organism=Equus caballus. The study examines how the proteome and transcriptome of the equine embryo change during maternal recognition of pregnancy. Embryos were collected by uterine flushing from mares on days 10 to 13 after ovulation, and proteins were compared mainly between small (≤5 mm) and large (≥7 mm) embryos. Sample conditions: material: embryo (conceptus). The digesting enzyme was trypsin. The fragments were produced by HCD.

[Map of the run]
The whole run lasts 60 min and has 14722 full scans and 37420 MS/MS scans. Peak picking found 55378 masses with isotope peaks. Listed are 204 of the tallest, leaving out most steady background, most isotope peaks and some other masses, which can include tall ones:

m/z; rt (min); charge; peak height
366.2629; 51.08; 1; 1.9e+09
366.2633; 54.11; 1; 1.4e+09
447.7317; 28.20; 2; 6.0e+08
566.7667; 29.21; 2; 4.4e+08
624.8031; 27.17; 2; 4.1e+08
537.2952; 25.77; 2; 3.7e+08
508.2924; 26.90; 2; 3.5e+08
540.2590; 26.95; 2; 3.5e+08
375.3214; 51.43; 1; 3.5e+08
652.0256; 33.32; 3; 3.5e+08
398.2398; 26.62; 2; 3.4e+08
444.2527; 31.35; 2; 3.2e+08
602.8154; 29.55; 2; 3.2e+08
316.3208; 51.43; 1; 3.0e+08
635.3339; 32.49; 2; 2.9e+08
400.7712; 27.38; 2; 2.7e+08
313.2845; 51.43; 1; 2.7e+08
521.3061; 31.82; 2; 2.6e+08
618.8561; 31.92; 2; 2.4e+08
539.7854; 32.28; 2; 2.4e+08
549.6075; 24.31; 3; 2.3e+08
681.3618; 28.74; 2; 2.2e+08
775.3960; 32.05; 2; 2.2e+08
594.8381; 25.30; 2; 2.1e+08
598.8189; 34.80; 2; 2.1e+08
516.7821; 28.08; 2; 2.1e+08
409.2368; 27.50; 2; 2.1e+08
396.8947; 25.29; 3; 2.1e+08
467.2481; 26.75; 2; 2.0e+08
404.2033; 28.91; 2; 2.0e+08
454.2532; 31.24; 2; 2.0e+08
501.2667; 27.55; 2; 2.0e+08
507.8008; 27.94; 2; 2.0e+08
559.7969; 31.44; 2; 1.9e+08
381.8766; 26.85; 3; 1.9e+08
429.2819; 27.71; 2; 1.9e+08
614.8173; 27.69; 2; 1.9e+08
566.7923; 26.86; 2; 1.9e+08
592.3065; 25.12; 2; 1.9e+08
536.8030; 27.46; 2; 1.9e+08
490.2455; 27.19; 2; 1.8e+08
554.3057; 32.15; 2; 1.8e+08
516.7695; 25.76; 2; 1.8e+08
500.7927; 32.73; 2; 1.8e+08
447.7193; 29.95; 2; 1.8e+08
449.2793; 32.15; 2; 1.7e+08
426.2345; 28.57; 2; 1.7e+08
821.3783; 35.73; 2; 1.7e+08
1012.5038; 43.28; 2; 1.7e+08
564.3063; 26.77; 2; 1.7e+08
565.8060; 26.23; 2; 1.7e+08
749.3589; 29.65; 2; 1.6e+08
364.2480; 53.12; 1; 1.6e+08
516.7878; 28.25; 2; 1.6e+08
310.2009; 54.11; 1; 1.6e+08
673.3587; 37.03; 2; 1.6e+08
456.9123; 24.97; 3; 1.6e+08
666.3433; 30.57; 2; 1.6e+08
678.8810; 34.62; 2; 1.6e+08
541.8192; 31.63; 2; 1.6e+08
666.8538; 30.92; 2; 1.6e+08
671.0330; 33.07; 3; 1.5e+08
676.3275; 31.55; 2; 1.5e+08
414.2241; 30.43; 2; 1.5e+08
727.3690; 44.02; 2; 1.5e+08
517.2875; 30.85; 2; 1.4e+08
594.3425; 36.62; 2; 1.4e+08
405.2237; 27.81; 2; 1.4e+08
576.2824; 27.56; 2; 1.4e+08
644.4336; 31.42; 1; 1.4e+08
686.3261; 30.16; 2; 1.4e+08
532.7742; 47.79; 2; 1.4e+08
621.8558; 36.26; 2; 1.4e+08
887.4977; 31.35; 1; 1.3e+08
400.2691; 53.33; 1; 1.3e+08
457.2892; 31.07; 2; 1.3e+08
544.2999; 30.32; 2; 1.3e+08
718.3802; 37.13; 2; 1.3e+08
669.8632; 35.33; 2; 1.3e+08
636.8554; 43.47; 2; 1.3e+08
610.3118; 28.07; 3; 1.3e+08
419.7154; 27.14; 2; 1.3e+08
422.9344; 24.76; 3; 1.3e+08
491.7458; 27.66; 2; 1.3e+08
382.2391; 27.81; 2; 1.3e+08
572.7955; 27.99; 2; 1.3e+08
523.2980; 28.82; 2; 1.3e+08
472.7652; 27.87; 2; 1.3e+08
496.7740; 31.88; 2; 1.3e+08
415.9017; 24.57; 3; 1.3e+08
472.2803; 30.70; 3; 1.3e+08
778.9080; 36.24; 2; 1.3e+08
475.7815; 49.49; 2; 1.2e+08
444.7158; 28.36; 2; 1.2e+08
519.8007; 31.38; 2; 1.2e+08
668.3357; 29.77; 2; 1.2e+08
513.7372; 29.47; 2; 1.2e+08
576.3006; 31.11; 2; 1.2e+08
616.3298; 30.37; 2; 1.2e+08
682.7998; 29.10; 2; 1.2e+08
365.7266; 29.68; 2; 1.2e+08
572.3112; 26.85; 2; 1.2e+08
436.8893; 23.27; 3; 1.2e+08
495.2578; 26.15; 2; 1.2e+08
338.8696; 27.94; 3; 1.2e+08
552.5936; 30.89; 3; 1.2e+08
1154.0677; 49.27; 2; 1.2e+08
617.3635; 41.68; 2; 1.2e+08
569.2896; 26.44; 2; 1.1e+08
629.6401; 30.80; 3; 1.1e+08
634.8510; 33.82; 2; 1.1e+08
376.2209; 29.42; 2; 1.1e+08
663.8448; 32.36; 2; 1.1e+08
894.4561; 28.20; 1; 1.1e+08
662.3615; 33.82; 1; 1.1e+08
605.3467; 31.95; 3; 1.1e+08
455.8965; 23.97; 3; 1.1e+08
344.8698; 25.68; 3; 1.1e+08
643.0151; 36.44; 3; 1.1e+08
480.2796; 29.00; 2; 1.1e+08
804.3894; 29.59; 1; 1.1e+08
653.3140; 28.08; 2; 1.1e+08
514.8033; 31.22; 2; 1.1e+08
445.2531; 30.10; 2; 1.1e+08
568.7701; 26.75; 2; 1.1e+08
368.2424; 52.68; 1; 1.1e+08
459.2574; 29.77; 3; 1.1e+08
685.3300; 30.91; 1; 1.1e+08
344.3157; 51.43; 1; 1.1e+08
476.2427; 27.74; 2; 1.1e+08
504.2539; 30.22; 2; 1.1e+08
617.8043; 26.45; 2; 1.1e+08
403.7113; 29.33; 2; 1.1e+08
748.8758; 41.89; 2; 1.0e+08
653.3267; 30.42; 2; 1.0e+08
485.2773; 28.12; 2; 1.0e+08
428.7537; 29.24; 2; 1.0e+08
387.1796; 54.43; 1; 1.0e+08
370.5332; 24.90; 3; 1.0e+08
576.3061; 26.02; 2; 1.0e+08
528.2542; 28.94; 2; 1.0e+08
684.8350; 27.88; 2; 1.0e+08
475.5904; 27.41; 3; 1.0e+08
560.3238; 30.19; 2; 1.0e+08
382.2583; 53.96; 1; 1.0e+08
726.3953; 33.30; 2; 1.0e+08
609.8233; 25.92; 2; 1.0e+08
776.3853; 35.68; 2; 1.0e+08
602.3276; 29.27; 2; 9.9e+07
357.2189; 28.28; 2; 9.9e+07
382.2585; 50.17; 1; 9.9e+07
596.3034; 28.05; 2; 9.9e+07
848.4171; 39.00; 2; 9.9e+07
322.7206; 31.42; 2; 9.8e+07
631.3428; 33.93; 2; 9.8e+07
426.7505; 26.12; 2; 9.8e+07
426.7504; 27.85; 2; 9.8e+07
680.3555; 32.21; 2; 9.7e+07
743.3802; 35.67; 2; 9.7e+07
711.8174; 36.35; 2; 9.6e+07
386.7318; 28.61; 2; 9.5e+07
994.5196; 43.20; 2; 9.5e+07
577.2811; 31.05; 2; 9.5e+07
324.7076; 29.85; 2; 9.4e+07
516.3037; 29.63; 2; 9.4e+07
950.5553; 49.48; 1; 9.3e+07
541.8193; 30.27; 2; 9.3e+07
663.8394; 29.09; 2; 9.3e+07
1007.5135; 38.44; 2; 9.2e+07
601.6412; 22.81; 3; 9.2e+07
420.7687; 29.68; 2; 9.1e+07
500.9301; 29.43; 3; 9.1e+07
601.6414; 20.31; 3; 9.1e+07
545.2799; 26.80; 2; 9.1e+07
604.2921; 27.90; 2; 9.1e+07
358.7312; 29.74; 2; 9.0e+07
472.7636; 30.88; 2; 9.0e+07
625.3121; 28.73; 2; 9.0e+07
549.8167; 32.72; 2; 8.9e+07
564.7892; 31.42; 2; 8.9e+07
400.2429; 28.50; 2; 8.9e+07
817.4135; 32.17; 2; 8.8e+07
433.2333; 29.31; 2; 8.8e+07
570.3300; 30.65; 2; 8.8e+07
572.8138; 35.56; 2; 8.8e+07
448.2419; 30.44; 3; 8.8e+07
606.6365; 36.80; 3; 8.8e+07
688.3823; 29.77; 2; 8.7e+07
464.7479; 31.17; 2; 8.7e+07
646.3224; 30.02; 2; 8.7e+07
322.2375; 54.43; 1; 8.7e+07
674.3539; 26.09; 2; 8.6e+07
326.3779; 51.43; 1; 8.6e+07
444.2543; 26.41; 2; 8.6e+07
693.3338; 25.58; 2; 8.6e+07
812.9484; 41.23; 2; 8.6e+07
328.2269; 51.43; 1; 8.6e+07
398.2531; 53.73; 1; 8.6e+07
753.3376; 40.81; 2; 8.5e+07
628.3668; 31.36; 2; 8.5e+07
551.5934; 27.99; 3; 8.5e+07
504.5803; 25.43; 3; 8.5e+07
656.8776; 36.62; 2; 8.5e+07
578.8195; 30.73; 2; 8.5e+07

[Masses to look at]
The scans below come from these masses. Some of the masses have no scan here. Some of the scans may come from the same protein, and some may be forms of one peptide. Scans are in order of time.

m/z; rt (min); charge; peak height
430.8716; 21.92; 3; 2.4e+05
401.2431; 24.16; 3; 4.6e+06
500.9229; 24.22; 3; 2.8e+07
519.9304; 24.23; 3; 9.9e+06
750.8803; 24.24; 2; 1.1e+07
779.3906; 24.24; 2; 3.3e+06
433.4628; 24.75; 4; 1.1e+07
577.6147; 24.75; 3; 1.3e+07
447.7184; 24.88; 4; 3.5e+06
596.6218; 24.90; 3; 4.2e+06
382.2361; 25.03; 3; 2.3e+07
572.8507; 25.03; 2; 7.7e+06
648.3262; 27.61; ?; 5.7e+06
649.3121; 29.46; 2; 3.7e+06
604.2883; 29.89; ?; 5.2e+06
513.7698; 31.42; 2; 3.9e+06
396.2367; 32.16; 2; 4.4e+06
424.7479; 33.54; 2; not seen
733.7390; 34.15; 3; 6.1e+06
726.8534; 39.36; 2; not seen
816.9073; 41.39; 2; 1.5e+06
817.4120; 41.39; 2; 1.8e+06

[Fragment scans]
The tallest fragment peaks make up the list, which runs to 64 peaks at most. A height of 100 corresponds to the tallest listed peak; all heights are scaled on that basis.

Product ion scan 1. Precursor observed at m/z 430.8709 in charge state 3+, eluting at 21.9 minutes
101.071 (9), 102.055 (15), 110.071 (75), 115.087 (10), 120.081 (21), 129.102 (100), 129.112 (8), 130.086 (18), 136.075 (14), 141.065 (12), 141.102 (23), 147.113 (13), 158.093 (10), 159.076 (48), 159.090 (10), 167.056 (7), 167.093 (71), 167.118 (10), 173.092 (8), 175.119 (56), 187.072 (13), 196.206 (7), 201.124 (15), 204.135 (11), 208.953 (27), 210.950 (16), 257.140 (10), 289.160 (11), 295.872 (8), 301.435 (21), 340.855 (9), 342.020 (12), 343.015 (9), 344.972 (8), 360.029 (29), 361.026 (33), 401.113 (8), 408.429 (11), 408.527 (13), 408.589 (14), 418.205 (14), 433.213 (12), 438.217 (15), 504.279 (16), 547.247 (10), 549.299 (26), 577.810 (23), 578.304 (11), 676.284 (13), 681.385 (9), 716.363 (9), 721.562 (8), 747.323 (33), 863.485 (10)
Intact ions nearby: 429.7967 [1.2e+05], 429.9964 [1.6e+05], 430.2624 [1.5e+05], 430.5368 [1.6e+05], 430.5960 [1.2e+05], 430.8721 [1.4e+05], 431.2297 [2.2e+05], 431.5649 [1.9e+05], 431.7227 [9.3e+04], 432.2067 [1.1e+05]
Annotated peaks: 175.119: y1; 289.160: y2; 418.205: y3; 547.247: y4; 676.284: y5; 747.323: y6; 438.217: y7++; 187.072: b2; 158.093: y1-NH3; 159.076: a2; 102.055: imm(E); 129.112: imm(R)
Match: DAEVKAEEENR selected as M+1
Conf.: high
From: B-cell receptor-associated protein (BCAP31, A0A3Q2HD05)

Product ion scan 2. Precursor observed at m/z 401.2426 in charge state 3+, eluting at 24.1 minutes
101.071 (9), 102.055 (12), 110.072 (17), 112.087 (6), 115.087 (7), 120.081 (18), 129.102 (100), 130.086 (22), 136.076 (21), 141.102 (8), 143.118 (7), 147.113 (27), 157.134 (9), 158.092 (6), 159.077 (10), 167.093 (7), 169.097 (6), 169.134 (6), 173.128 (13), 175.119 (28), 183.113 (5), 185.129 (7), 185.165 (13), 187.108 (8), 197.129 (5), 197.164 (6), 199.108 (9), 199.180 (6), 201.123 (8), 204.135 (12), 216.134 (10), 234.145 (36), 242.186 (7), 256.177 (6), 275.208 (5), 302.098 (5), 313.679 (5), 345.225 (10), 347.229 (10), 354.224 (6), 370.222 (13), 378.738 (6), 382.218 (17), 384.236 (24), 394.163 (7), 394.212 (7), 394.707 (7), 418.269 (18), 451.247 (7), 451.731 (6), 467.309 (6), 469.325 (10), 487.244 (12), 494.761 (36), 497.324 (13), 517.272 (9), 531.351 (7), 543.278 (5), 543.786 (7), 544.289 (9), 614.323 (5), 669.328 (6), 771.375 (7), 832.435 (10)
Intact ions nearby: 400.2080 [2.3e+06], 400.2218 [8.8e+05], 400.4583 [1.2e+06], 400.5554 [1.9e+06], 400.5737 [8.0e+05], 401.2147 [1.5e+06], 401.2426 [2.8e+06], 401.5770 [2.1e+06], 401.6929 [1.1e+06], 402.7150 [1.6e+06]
Annotated peaks: 147.113: y1; 234.145: y2; 347.229: y3; 418.269: y4; 531.351: y5; 832.435: y7; 242.186: b2; 129.102: y1-H2O; 130.086: y1-NH3; 216.134: y2-H2O; 201.123: y4-NH3++; 543.278: internal-LKD[Carbamidomethyl]E; 102.055: imm(E)
Match: KLKD[Carbamidomethyl]ELAISK
Conf.: very low
Lower-ranked matches: KLKDE[Carbamidomethyl]LAISK, very low
From: B-cell receptor-associated protein (BCAP31, A0A3Q2HD05), if the peptide is right

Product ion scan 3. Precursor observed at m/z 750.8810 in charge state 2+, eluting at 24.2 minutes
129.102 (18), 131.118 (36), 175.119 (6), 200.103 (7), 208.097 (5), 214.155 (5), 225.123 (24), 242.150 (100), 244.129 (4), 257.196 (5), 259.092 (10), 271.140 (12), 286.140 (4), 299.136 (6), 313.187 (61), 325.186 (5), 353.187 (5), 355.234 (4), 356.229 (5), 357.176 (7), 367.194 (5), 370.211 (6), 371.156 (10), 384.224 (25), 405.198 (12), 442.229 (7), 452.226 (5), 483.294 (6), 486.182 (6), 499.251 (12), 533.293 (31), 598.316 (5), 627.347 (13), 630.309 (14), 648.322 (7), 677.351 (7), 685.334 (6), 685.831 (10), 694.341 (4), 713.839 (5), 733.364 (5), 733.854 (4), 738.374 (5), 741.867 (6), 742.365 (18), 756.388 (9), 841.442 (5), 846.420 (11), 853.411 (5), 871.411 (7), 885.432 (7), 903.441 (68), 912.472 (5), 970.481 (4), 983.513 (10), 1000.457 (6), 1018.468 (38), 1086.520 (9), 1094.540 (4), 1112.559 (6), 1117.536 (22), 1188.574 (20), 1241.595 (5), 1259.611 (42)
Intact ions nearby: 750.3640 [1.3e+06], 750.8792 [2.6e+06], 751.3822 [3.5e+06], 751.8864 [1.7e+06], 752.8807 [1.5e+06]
Annotated peaks: 405.198: y3; 533.293: y4; 648.322: y5; 846.420: y7; 903.441: y8; 452.226: y8++; 1018.468: y9; 1117.536: y10; 1188.574: y11; 1259.611: y12; 630.309: y12++; 694.341: y13++; 242.150: b2; 313.187: b3; 384.224: b4; 483.294: b5; 598.316: b6; 677.351: b13++; 259.092: y2-H2O; 885.432: y8-H2O; 1000.457: y9-H2O; 1241.595: y12-H2O; 685.334: y13-H2O++; 685.831: y13-NH3++; 225.123: b2-NH3; 367.194: b4-NH3; 214.155: a2; 356.229: a4; 742.365: prec-NH3++; 200.103: internal-QA; 244.129: internal-DK; 257.196: internal-KK; 271.140: internal-QAA; 286.140: internal-AVD; 357.176: internal-AAVD; 370.211: internal-QAAV; 371.156: internal-DGPT; 442.229: internal-PTDK
Match: LQAAVDGPTDKKEE
Conf.: high
From: B-cell receptor-associated protein (BCAP31, A0A3Q2HD05)

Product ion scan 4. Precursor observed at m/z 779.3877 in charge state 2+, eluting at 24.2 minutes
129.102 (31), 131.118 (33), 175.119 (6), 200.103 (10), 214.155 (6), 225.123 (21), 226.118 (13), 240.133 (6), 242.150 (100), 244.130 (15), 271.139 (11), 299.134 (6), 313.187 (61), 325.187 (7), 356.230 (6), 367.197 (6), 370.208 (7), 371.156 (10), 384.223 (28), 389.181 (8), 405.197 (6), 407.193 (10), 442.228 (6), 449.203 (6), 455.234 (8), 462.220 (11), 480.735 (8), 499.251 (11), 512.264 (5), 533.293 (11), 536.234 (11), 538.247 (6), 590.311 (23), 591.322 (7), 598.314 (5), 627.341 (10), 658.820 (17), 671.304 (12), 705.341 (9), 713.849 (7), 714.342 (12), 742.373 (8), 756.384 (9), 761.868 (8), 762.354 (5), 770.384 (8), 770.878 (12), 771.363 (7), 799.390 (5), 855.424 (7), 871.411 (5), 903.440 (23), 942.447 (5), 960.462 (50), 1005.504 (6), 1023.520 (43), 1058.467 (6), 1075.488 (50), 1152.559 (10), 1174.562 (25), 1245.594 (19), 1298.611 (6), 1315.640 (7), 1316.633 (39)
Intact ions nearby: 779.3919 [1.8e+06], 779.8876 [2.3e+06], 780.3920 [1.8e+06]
Annotated peaks: 462.220: y3; 590.311: y4; 705.341: y5; 903.440: y7; 960.462: y8; 480.735: y8++; 1075.488: y9; 538.247: y9++; 1174.562: y10; 1245.594: y11; 1316.633: y12; 658.820: y12++; 242.150: b2; 313.187: b3; 384.223: b4; 598.314: b6; 942.447: y8-H2O; 1058.467: y9-NH3; 1298.611: y12-H2O; 713.849: y13-H2O++; 225.123: b2-NH3; 367.197: b4-NH3; 214.155: a2; 356.230: a4; 770.384: prec-H2O++; 770.878: prec-NH3++; 200.103: internal-QA; 244.130: internal-DK; 271.139: internal-QAA; 370.208: internal-QAAV; 371.156: internal-DGPT; 442.228: internal-PTDK; 756.384: internal-PTDKKE[Carbamidomethyl]
Match: LQAAVDGPTDKKE[Carbamidomethyl]E
Conf.: very low
Lower-ranked matches: LQAAVDGPTD[Carbamidomethyl]KKEE, very low; LQAAVDGPTDK[Carbamidomethyl]KEE, very low; LQAAVDGPTDKK[Carbamidomethyl]EE, very low
From: B-cell receptor-associated protein (BCAP31, A0A3Q2HD05), if the peptide is right

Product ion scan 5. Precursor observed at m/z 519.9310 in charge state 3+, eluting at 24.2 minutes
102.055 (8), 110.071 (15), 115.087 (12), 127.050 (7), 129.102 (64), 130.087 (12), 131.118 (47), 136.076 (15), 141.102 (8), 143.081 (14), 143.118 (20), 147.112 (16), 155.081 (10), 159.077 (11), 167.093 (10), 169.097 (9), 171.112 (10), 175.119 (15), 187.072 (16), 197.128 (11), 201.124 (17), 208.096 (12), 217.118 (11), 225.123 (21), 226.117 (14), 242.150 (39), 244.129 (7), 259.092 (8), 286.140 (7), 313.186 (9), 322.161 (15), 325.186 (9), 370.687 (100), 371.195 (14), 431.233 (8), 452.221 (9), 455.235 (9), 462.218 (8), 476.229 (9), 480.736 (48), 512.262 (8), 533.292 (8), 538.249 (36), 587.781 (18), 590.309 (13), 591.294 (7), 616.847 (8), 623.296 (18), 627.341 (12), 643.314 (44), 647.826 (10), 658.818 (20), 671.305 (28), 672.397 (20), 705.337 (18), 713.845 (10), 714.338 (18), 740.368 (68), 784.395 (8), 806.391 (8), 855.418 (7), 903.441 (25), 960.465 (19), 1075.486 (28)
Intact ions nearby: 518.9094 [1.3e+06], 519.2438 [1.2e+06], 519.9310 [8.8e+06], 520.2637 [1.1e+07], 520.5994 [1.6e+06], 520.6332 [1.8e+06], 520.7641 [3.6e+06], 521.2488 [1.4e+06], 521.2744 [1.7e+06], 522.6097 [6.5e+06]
Annotated peaks: 462.218: y3; 590.309: y4; 705.337: y5; 806.391: y6; 903.441: y7; 452.221: y7++; 960.465: y8; 480.736: y8++; 1075.486: y9; 538.249: y9++; 587.781: y10++; 623.296: y11++; 658.818: y12++; 242.150: b2; 313.186: b3; 187.072: y1-H2O; 713.845: y13-H2O++; 714.338: y13-NH3++; 225.123: b2-NH3; 286.140: internal-AVD; 102.055: imm(E)
Match: LQAAVDGPTDKKEE[Carbamidomethyl]
Conf.: low
Lower-ranked matches: LQAAVDGPTDKK[Carbamidomethyl]EE, very low
From: B-cell receptor-associated protein (BCAP31, A0A3Q2HD05), if the peptide is right

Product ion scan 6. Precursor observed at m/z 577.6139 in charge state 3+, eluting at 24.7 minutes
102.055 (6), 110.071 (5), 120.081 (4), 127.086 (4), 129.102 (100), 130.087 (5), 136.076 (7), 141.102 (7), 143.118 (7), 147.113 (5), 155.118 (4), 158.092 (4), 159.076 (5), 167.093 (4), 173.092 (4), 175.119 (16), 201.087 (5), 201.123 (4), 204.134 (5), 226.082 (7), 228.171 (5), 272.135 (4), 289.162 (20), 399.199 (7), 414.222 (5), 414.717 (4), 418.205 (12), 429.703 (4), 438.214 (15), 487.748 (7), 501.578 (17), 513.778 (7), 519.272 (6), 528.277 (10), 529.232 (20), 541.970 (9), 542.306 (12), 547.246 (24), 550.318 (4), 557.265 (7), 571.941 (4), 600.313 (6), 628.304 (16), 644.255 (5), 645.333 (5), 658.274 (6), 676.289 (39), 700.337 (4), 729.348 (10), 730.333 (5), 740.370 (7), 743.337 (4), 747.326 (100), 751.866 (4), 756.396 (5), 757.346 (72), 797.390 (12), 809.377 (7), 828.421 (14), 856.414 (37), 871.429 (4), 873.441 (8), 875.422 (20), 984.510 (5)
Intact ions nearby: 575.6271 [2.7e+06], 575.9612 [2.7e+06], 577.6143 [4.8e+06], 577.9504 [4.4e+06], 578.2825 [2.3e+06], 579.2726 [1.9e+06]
Annotated peaks: 175.119: y1; 289.162: y2; 418.205: y3; 547.246: y4; 676.289: y5; 747.326: y6; 875.422: y7; 438.214: y7++; 487.748: y8++; 751.866: y13++; 501.578: y13+++; 809.377: y14++; 557.265: b5; 628.304: b6; 757.346: b7; 856.414: b8; 984.510: b9; 528.277: b10++; 158.092: y1-NH3; 272.135: y2-NH3; 529.232: y4-H2O; 658.274: y5-H2O; 429.703: y7-NH3++; 519.272: b10-H2O++; 201.123: a2; 600.313: a6; 729.348: a7; 828.421: a8; 571.941: prec-NH3+++; 173.092: internal-AE-CO; 201.087: internal-AE; 228.171: internal-VK; 102.055: imm(E)
Match: LDGRDAEVKAEEENR
Conf.: high
From: B-cell receptor-associated protein (BCAP31, A0A3Q2HD05)

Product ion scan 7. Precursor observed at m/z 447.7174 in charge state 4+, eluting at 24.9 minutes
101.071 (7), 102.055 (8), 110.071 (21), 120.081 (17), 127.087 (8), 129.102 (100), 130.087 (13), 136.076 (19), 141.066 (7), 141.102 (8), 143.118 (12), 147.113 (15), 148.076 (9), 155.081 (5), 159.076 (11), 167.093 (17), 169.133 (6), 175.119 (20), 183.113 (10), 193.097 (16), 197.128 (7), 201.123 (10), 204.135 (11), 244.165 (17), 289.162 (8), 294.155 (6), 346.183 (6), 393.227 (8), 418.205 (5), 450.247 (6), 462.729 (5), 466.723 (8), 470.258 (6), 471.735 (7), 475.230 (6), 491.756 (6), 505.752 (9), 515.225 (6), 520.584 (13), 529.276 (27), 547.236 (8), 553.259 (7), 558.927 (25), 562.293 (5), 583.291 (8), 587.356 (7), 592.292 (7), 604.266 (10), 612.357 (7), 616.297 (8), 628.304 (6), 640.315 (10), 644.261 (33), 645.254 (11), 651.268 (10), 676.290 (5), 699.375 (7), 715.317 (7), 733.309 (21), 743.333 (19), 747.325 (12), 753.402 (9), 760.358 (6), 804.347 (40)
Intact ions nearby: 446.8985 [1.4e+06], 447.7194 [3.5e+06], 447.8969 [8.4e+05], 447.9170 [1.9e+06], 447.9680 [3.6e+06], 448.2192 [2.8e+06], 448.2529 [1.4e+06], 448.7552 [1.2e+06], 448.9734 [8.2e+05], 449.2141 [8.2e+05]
Annotated peaks: 175.119: y1; 289.162: y2; 418.205: y3; 604.266: y4; 733.309: y5; 804.347: y6; 466.723: y7++; 616.297: y10++; 520.584: y13+++; 558.927: y14+++; 628.304: b6; 201.123: a2; 102.055: imm(E)
Match: LDGRDAEVKAEE[Carbamidomethyl]ENR
Conf.: low
Lower-ranked matches: LDGRDAEVKAEEE[Carbamidomethyl]NR, very low; LDGRDAEVKAE[Carbamidomethyl]EENR, very low
From: B-cell receptor-associated protein (BCAP31, A0A3Q2HD05), if the peptide is right

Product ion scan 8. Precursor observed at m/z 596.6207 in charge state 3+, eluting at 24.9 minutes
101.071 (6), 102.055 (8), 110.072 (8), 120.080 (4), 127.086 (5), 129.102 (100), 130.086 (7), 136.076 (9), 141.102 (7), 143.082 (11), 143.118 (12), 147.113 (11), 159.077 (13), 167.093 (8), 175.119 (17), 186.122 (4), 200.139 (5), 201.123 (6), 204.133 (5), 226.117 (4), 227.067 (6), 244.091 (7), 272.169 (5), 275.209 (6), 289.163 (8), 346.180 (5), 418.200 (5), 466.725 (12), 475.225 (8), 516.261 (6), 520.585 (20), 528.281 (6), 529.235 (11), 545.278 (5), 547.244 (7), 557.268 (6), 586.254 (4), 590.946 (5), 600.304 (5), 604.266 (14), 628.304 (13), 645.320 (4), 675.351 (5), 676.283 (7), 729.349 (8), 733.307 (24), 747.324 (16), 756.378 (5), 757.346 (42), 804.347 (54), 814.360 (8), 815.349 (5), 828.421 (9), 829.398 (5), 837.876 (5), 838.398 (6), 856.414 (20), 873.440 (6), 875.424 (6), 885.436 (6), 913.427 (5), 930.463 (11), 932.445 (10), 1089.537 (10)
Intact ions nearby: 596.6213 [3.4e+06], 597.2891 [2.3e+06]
Annotated peaks: 175.119: y1; 289.163: y2; 475.225: y3; 604.266: y4; 733.307: y5; 804.347: y6; 932.445: y7; 466.725: y7++; 516.261: y8++; 520.585: y13+++; 837.876: y14++; 557.268: b5; 628.304: b6; 757.346: b7; 856.414: b8; 528.281: b10++; 586.254: y4-H2O; 838.398: b8-H2O; 201.123: a2; 729.349: a7; 828.421: a8; 590.946: prec-NH3+++; 102.055: imm(E)
Match: LDGRDAEVKAEEE[Carbamidomethyl]NR
Conf.: low
Lower-ranked matches: LDGRDAEVKAEE[Carbamidomethyl]ENR, very low; LDGRDAEVKAE[Carbamidomethyl]EENR, very low
From: B-cell receptor-associated protein (BCAP31, A0A3Q2HD05), if the peptide is right

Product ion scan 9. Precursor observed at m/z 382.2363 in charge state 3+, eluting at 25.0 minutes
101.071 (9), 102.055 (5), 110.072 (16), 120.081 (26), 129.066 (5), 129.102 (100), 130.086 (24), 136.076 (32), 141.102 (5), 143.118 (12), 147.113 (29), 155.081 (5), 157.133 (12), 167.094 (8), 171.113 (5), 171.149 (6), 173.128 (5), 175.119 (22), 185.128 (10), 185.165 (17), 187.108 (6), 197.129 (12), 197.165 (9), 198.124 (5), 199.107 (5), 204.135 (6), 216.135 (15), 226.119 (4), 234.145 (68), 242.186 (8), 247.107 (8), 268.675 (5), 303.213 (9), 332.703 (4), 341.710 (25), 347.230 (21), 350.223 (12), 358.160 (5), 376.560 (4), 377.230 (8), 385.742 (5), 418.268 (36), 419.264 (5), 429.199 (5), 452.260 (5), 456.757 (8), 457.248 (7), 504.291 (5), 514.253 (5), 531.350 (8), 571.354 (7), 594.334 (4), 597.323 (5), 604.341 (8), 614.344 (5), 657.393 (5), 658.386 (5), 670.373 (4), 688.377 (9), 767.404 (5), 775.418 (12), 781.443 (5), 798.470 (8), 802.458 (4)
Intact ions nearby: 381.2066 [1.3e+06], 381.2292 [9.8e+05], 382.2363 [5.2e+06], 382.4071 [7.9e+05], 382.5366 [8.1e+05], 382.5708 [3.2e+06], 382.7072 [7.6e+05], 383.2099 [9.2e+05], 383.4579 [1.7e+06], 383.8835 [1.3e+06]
Annotated peaks: 147.113: y1; 234.145: y2; 347.230: y3; 418.268: y4; 531.350: y5; 775.418: y7; 452.260: y8++; 242.186: b2; 614.344: b5; 798.470: b7; 129.102: y1-H2O; 130.086: y1-NH3; 216.135: y2-H2O; 597.323: b5-NH3; 781.443: b7-NH3; 376.560: prec-NH3+++; 358.160: internal-DEL; 429.199: internal-DELA; 102.055: imm(E)
Match: KLKDELAISK
Conf.: high
From: B-cell receptor-associated protein (BCAP31, A0A3Q2HD05)

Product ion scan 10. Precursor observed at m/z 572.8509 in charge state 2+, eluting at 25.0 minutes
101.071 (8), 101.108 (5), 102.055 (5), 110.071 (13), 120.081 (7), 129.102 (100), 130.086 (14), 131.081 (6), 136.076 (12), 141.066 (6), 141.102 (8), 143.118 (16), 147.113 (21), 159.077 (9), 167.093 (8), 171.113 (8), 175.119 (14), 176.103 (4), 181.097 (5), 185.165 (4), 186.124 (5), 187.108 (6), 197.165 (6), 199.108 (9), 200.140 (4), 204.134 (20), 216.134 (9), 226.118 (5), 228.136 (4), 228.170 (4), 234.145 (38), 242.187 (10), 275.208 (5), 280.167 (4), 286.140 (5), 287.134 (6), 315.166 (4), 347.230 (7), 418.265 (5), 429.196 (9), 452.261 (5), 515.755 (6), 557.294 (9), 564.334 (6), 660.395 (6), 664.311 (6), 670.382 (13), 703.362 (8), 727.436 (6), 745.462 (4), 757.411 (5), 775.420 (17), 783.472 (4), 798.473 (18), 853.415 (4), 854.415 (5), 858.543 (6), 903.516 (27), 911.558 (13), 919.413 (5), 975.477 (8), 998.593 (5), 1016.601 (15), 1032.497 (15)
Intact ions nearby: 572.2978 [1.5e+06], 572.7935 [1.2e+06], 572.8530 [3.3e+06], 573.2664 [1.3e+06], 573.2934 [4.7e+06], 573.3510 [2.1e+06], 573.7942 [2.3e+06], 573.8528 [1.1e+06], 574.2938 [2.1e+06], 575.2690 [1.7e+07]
Same neutral mass as scan 9, at another charge and at about the same time. Shared peaks include that scan's b2, b7, y1, y2, y3, y4, y7 and y8++.
Annotated peaks: 147.113: y1; 234.145: y2; 347.230: y3; 418.265: y4; 660.395: y6; 775.420: y7; 903.516: y8; 452.261: y8++; 1016.601: y9; 242.187: b2; 727.436: b6; 798.473: b7; 911.558: b8; 998.593: b9; 129.102: y1-H2O; 130.086: y1-NH3; 216.134: y2-H2O; 757.411: y7-H2O; 101.108: a1; 564.334: prec-NH3++; 429.196: internal-DELA; 102.055: imm(E)
Match: KLKDELAISK
Conf.: high
From: B-cell receptor-associated protein (BCAP31, A0A3Q2HD05)

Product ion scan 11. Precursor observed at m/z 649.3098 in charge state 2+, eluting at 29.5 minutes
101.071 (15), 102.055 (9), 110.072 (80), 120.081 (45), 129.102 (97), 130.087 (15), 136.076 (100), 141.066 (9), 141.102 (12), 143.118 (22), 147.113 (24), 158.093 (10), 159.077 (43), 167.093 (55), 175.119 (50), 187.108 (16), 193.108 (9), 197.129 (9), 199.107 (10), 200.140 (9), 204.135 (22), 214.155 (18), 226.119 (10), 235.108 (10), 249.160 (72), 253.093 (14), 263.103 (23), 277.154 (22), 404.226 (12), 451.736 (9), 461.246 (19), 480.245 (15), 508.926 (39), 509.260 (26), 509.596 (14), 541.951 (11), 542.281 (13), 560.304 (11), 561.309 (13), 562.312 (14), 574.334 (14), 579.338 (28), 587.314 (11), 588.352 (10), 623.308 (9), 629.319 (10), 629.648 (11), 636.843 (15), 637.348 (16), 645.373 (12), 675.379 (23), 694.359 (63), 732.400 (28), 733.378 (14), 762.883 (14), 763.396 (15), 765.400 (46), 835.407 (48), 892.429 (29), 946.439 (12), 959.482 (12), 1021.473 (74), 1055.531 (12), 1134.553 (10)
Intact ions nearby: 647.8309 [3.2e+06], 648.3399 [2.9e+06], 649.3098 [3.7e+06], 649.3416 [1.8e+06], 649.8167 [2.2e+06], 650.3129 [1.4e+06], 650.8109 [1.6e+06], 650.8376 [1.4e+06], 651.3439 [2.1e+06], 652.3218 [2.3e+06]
Annotated peaks: 175.119: y1; 404.226: y3; 588.352: y5; 675.379: y6; 835.407: y7; 1021.473: y8; 1134.553: y9; 277.154: b2; 158.093: y1-NH3; 249.160: a2; 101.071: imm(Q); 136.076: imm(Y)
Match: YLE[Carbamidomethyl]C[Carbamidomethyl]SALTQR
Conf.: low
From: Rac family small GTPase 1 (RAC1, A0A3Q2KV79), if the peptide is right

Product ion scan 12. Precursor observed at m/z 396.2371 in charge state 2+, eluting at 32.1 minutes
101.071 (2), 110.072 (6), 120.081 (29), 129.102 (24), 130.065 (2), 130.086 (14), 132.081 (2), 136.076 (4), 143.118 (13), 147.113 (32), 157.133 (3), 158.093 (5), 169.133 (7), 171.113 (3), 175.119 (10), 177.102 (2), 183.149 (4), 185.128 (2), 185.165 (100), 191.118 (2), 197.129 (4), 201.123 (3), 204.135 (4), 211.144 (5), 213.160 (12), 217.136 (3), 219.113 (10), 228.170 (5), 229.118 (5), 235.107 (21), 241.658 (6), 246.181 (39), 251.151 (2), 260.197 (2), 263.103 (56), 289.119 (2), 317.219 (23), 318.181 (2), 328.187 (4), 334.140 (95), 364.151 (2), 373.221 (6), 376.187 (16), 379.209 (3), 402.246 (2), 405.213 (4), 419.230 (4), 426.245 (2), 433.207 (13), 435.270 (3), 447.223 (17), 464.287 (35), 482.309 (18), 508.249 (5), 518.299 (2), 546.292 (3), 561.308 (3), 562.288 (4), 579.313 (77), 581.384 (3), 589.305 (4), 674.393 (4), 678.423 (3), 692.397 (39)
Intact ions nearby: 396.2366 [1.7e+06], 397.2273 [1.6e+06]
Annotated peaks: 147.113: y1; 246.181: y2; 317.219: y3; 464.287: y4; 579.313: y5; 692.397: y6; 213.160: b2; 328.187: b3; 546.292: b5; 129.102: y1-H2O; 130.086: y1-NH3; 228.170: y2-H2O; 561.308: y5-H2O; 562.288: y5-NH3; 674.393: y6-H2O; 185.165: a2; 518.299: a5; 143.118: internal-AV-CO; 171.113: internal-AV; 191.118: internal-FA-CO; 201.123: internal-ID-CO; 219.113: internal-FA; 229.118: internal-ID; 235.107: internal-DF-CO; 263.103: internal-DF; 318.181: internal-FAV; 334.140: internal-DFA; 376.187: internal-IDF; 433.207: internal-DFAV; 447.223: internal-IDFA; 120.081: imm(F)
Match: VIDFAVK
Conf.: high
From: Electron transfer flavoprotein subunit beta (ETFB, F7DWC8)

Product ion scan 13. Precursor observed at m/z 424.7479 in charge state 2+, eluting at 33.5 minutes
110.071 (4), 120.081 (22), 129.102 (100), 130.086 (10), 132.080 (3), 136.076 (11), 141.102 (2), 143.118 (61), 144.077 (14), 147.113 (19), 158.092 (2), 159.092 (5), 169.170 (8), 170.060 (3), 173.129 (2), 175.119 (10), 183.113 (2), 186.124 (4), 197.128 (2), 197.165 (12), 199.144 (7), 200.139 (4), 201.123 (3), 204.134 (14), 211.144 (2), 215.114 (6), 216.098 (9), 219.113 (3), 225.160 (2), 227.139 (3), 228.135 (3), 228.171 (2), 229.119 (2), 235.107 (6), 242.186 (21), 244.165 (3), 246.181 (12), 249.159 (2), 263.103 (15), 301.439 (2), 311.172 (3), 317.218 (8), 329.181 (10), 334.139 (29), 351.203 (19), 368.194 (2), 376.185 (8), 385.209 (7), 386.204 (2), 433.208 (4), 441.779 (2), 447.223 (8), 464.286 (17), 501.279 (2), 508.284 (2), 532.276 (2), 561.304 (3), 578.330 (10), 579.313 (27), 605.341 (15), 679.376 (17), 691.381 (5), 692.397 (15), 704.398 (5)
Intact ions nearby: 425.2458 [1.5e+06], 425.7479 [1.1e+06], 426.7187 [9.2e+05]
Compared with scan 12, this peptide measures about 57.02 Da heavier. The peaks in common include that scan's y1, y2, y3, y4, y5 and y6. Moved by the same mass: that scan's b3 to 385.209.
Annotated peaks: 147.113: y1; 246.181: y2; 317.218: y3; 464.286: y4; 579.313: y5; 692.397: y6; 385.209: b3; 532.276: b4; 130.086: y1-NH3; 228.171: y2-H2O; 561.304: y5-H2O; 129.102: a1; 242.186: a2; 201.123: internal-ID-CO; 219.113: internal-FA; 229.119: internal-ID; 235.107: internal-DF-CO; 263.103: internal-DF; 334.139: internal-DFA; 376.185: internal-IDF; 433.208: internal-DFAV; 447.223: internal-IDFA; 120.081: imm(F)
Match: [Carbamidomethyl]-VIDFAVK
Conf.: fairly high
From: Electron transfer flavoprotein subunit beta (ETFB, F7DWC8)

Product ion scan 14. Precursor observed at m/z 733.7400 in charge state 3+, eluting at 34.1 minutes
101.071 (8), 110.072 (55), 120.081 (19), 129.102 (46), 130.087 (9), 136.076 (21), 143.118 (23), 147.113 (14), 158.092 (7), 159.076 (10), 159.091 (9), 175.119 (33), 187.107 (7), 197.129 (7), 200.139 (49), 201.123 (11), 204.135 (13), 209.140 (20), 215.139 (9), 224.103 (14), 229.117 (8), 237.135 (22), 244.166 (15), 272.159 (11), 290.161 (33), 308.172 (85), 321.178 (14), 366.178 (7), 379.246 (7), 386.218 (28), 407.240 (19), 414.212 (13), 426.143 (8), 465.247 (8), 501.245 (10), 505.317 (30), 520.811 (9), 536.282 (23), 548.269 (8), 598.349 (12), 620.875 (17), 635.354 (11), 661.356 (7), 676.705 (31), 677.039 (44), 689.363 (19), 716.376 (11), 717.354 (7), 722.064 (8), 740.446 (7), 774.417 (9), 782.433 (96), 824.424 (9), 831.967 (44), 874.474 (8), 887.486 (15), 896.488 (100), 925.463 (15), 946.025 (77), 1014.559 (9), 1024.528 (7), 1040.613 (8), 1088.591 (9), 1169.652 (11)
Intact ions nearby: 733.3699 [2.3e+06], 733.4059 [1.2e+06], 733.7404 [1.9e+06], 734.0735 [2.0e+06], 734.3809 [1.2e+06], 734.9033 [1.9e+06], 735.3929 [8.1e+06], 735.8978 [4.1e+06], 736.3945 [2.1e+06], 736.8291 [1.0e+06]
Annotated peaks: 175.119: y1; 740.446: y7; 505.317: y9++; 598.349: y11++; 782.433: y15++; 831.967: y16++; 896.488: y17++; 946.025: y18++; 1014.559: y19++; 676.705: y19+++; 308.172: b3; 407.240: b4; 536.282: b5; 635.354: b6; 874.474: b9; 158.092: y1-NH3; 887.486: y17-H2O++; 290.161: b3-H2O; 143.118: a2; 379.246: a4; 197.129: internal-VP; 201.123: internal-VE-CO; 209.140: internal-HV-CO; 229.117: internal-VE; 237.135: internal-HV; 366.178: internal-HVE; 465.247: internal-HVEV; 101.071: imm(Q); 110.072: imm(H); 677.039: y19+++ 13C
Match: GIHVEVPAAEADRLGPLQVAR selected as M+1
Conf.: high
From: Electron transfer flavoprotein subunit beta (ETFB, F7DWC8)

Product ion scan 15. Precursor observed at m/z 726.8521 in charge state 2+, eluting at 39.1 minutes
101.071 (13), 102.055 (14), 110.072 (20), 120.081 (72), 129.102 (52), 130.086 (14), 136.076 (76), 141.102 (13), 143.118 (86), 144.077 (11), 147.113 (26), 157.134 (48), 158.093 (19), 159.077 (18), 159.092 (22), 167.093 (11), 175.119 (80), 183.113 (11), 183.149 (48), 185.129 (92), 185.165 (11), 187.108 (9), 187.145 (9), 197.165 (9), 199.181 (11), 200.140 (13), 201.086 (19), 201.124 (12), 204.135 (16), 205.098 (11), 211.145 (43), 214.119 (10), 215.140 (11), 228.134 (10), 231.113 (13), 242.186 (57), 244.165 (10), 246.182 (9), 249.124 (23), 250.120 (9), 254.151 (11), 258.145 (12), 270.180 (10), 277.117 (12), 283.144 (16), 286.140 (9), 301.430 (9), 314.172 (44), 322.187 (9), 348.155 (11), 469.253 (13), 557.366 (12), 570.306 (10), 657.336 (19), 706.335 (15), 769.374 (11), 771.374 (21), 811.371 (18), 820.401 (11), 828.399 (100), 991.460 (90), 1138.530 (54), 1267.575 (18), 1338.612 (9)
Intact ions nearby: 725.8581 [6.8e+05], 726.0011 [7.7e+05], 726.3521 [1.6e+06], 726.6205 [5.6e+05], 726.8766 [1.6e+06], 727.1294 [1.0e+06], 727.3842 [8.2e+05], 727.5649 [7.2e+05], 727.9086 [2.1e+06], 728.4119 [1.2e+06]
Annotated peaks: 175.119: y1; 322.187: y2; 469.253: y3; 570.306: y4; 657.336: y5; 771.374: y6; 828.399: y7; 991.460: y8; 1138.530: y9; 1267.575: y10; 1338.612: y11; 185.129: b2; 314.172: b3; 158.093: y1-NH3; 811.371: y7-NH3; 157.134: a2; 201.086: internal-AE; 231.113: internal-TF-H2O; 249.124: internal-TF; 277.117: internal-EF; 348.155: internal-AEF; 102.055: imm(E); 120.081: imm(F); 136.076: imm(Y)
Match: LAEFYGNSTFFR selected as M+1
Conf.: high
From: Broad substrate specificity ATP-binding cassette transporter ABCG2 (ABCG2, A0A3Q2GTT8)

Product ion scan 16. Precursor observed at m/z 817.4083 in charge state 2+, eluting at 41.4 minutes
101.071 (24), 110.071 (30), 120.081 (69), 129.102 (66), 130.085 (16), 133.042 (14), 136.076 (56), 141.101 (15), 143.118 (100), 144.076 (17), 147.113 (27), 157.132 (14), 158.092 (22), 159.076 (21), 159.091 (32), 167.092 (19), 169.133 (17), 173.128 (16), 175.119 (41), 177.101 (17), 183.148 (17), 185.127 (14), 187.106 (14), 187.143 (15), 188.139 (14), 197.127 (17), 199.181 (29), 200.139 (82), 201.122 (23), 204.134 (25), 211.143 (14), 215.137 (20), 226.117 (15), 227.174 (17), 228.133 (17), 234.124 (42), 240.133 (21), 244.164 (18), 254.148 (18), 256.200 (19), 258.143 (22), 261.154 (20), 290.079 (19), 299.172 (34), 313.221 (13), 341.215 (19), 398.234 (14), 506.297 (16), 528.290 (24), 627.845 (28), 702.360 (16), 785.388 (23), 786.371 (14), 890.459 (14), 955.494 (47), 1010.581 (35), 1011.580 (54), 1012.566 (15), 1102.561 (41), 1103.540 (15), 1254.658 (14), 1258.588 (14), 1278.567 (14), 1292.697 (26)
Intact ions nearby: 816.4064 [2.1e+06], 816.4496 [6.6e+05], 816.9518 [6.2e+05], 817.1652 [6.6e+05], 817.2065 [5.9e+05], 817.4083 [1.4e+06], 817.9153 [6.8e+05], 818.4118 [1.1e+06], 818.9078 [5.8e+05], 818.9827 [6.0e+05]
Annotated peaks: 175.119: y1; 528.290: y6; 785.388: y8; 955.494: y10; 1102.561: y11; 258.143: b3; 158.092: y1-NH3; 240.133: b3-H2O; 143.118: a2; 101.071: imm(Q); 120.081: imm(F); 159.091: imm(W)
Match: GLSSWFGLEQPAAGGR selected as M+1
Conf.: medium
From: Synapse-associated protein 1 (SYAP1, A0A9L0R2X5), if the peptide is right

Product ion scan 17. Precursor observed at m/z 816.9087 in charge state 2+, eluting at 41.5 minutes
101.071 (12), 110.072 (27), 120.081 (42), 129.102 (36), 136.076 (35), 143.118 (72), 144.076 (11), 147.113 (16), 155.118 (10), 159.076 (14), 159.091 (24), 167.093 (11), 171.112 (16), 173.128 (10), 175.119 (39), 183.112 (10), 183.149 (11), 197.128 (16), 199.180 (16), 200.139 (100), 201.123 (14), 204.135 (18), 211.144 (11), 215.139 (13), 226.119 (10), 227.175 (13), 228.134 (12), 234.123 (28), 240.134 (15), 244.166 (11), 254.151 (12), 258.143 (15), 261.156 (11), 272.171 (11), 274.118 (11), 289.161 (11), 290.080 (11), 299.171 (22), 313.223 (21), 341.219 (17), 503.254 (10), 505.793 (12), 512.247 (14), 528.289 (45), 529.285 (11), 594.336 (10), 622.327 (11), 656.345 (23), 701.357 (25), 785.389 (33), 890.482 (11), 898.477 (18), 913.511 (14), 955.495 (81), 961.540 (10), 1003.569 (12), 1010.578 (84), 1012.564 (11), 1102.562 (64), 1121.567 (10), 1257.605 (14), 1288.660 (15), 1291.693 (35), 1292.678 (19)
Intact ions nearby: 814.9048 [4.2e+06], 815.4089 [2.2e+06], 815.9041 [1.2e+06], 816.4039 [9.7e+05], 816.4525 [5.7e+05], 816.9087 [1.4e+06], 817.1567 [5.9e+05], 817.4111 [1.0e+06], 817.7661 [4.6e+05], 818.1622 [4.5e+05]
Annotated peaks: 175.119: y1; 289.161: y3; 528.289: y6; 656.345: y7; 785.389: y8; 898.477: y9; 955.495: y10; 1102.562: y11; 1288.660: y12; 171.112: b2; 258.143: b3; 240.134: b3-H2O; 143.118: a2; 101.071: imm(Q); 120.081: imm(F); 159.091: imm(W)
Match: GLSSWFGLEQPAAGGR
Conf.: high
From: Synapse-associated protein 1 (SYAP1, A0A9L0R2X5)

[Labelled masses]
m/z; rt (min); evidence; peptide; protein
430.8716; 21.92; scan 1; DAEVKAEEENR selected as M+1; BCAP31
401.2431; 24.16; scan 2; KLKD[Carbamidomethyl]ELAISK (only a guess); BCAP31, if the peptide is right
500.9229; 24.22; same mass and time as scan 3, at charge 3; LQAAVDGPTDKKEE; BCAP31
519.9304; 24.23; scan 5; LQAAVDGPTDKKEE[Carbamidomethyl] (only a guess); BCAP31, if the peptide is right
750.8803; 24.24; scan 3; LQAAVDGPTDKKEE; BCAP31
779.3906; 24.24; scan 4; LQAAVDGPTDKKE[Carbamidomethyl]E (only a guess); BCAP31, if the peptide is right
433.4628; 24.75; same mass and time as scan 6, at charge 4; LDGRDAEVKAEEENR; BCAP31
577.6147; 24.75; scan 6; LDGRDAEVKAEEENR; BCAP31
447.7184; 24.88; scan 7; LDGRDAEVKAEE[Carbamidomethyl]ENR (only a guess); BCAP31, if the peptide is right
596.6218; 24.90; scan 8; LDGRDAEVKAEEE[Carbamidomethyl]NR (only a guess); BCAP31, if the peptide is right
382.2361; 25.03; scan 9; KLKDELAISK; BCAP31
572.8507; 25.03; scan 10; KLKDELAISK; BCAP31
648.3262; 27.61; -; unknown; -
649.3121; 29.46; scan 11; YLE[Carbamidomethyl]C[Carbamidomethyl]SALTQR (uncertain); RAC1, if the peptide is right
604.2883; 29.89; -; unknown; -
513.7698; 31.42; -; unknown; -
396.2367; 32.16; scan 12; VIDFAVK; ETFB
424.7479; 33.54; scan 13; [Carbamidomethyl]-VIDFAVK; ETFB
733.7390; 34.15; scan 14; GIHVEVPAAEADRLGPLQVAR selected as M+1; ETFB
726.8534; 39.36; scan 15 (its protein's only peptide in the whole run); LAEFYGNSTFFR selected as M+1; ABCG2 (rests on one peptide)
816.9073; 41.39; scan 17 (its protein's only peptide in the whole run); GLSSWFGLEQPAAGGR; SYAP1 (rests on one peptide)
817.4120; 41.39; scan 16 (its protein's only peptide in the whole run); GLSSWFGLEQPAAGGR selected as M+1 (uncertain); SYAP1, if the peptide is right (rests on one peptide)

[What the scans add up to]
- Scans 1, 3, 6, 9 and 10: 4 peptides of B-cell receptor-associated protein (BCAP31, A0A3Q2HD05). These scans cover residues 188-202, 210-219 and 253-266 of its 266 residues. Scans 2, 4, 5, 7 and 8 may belong here too.
- Scans 12, 13 and 14: 2 peptides of Electron transfer flavoprotein subunit beta (ETFB, F7DWC8). These scans cover residues 13-19 and 86-106 of its 243 residues.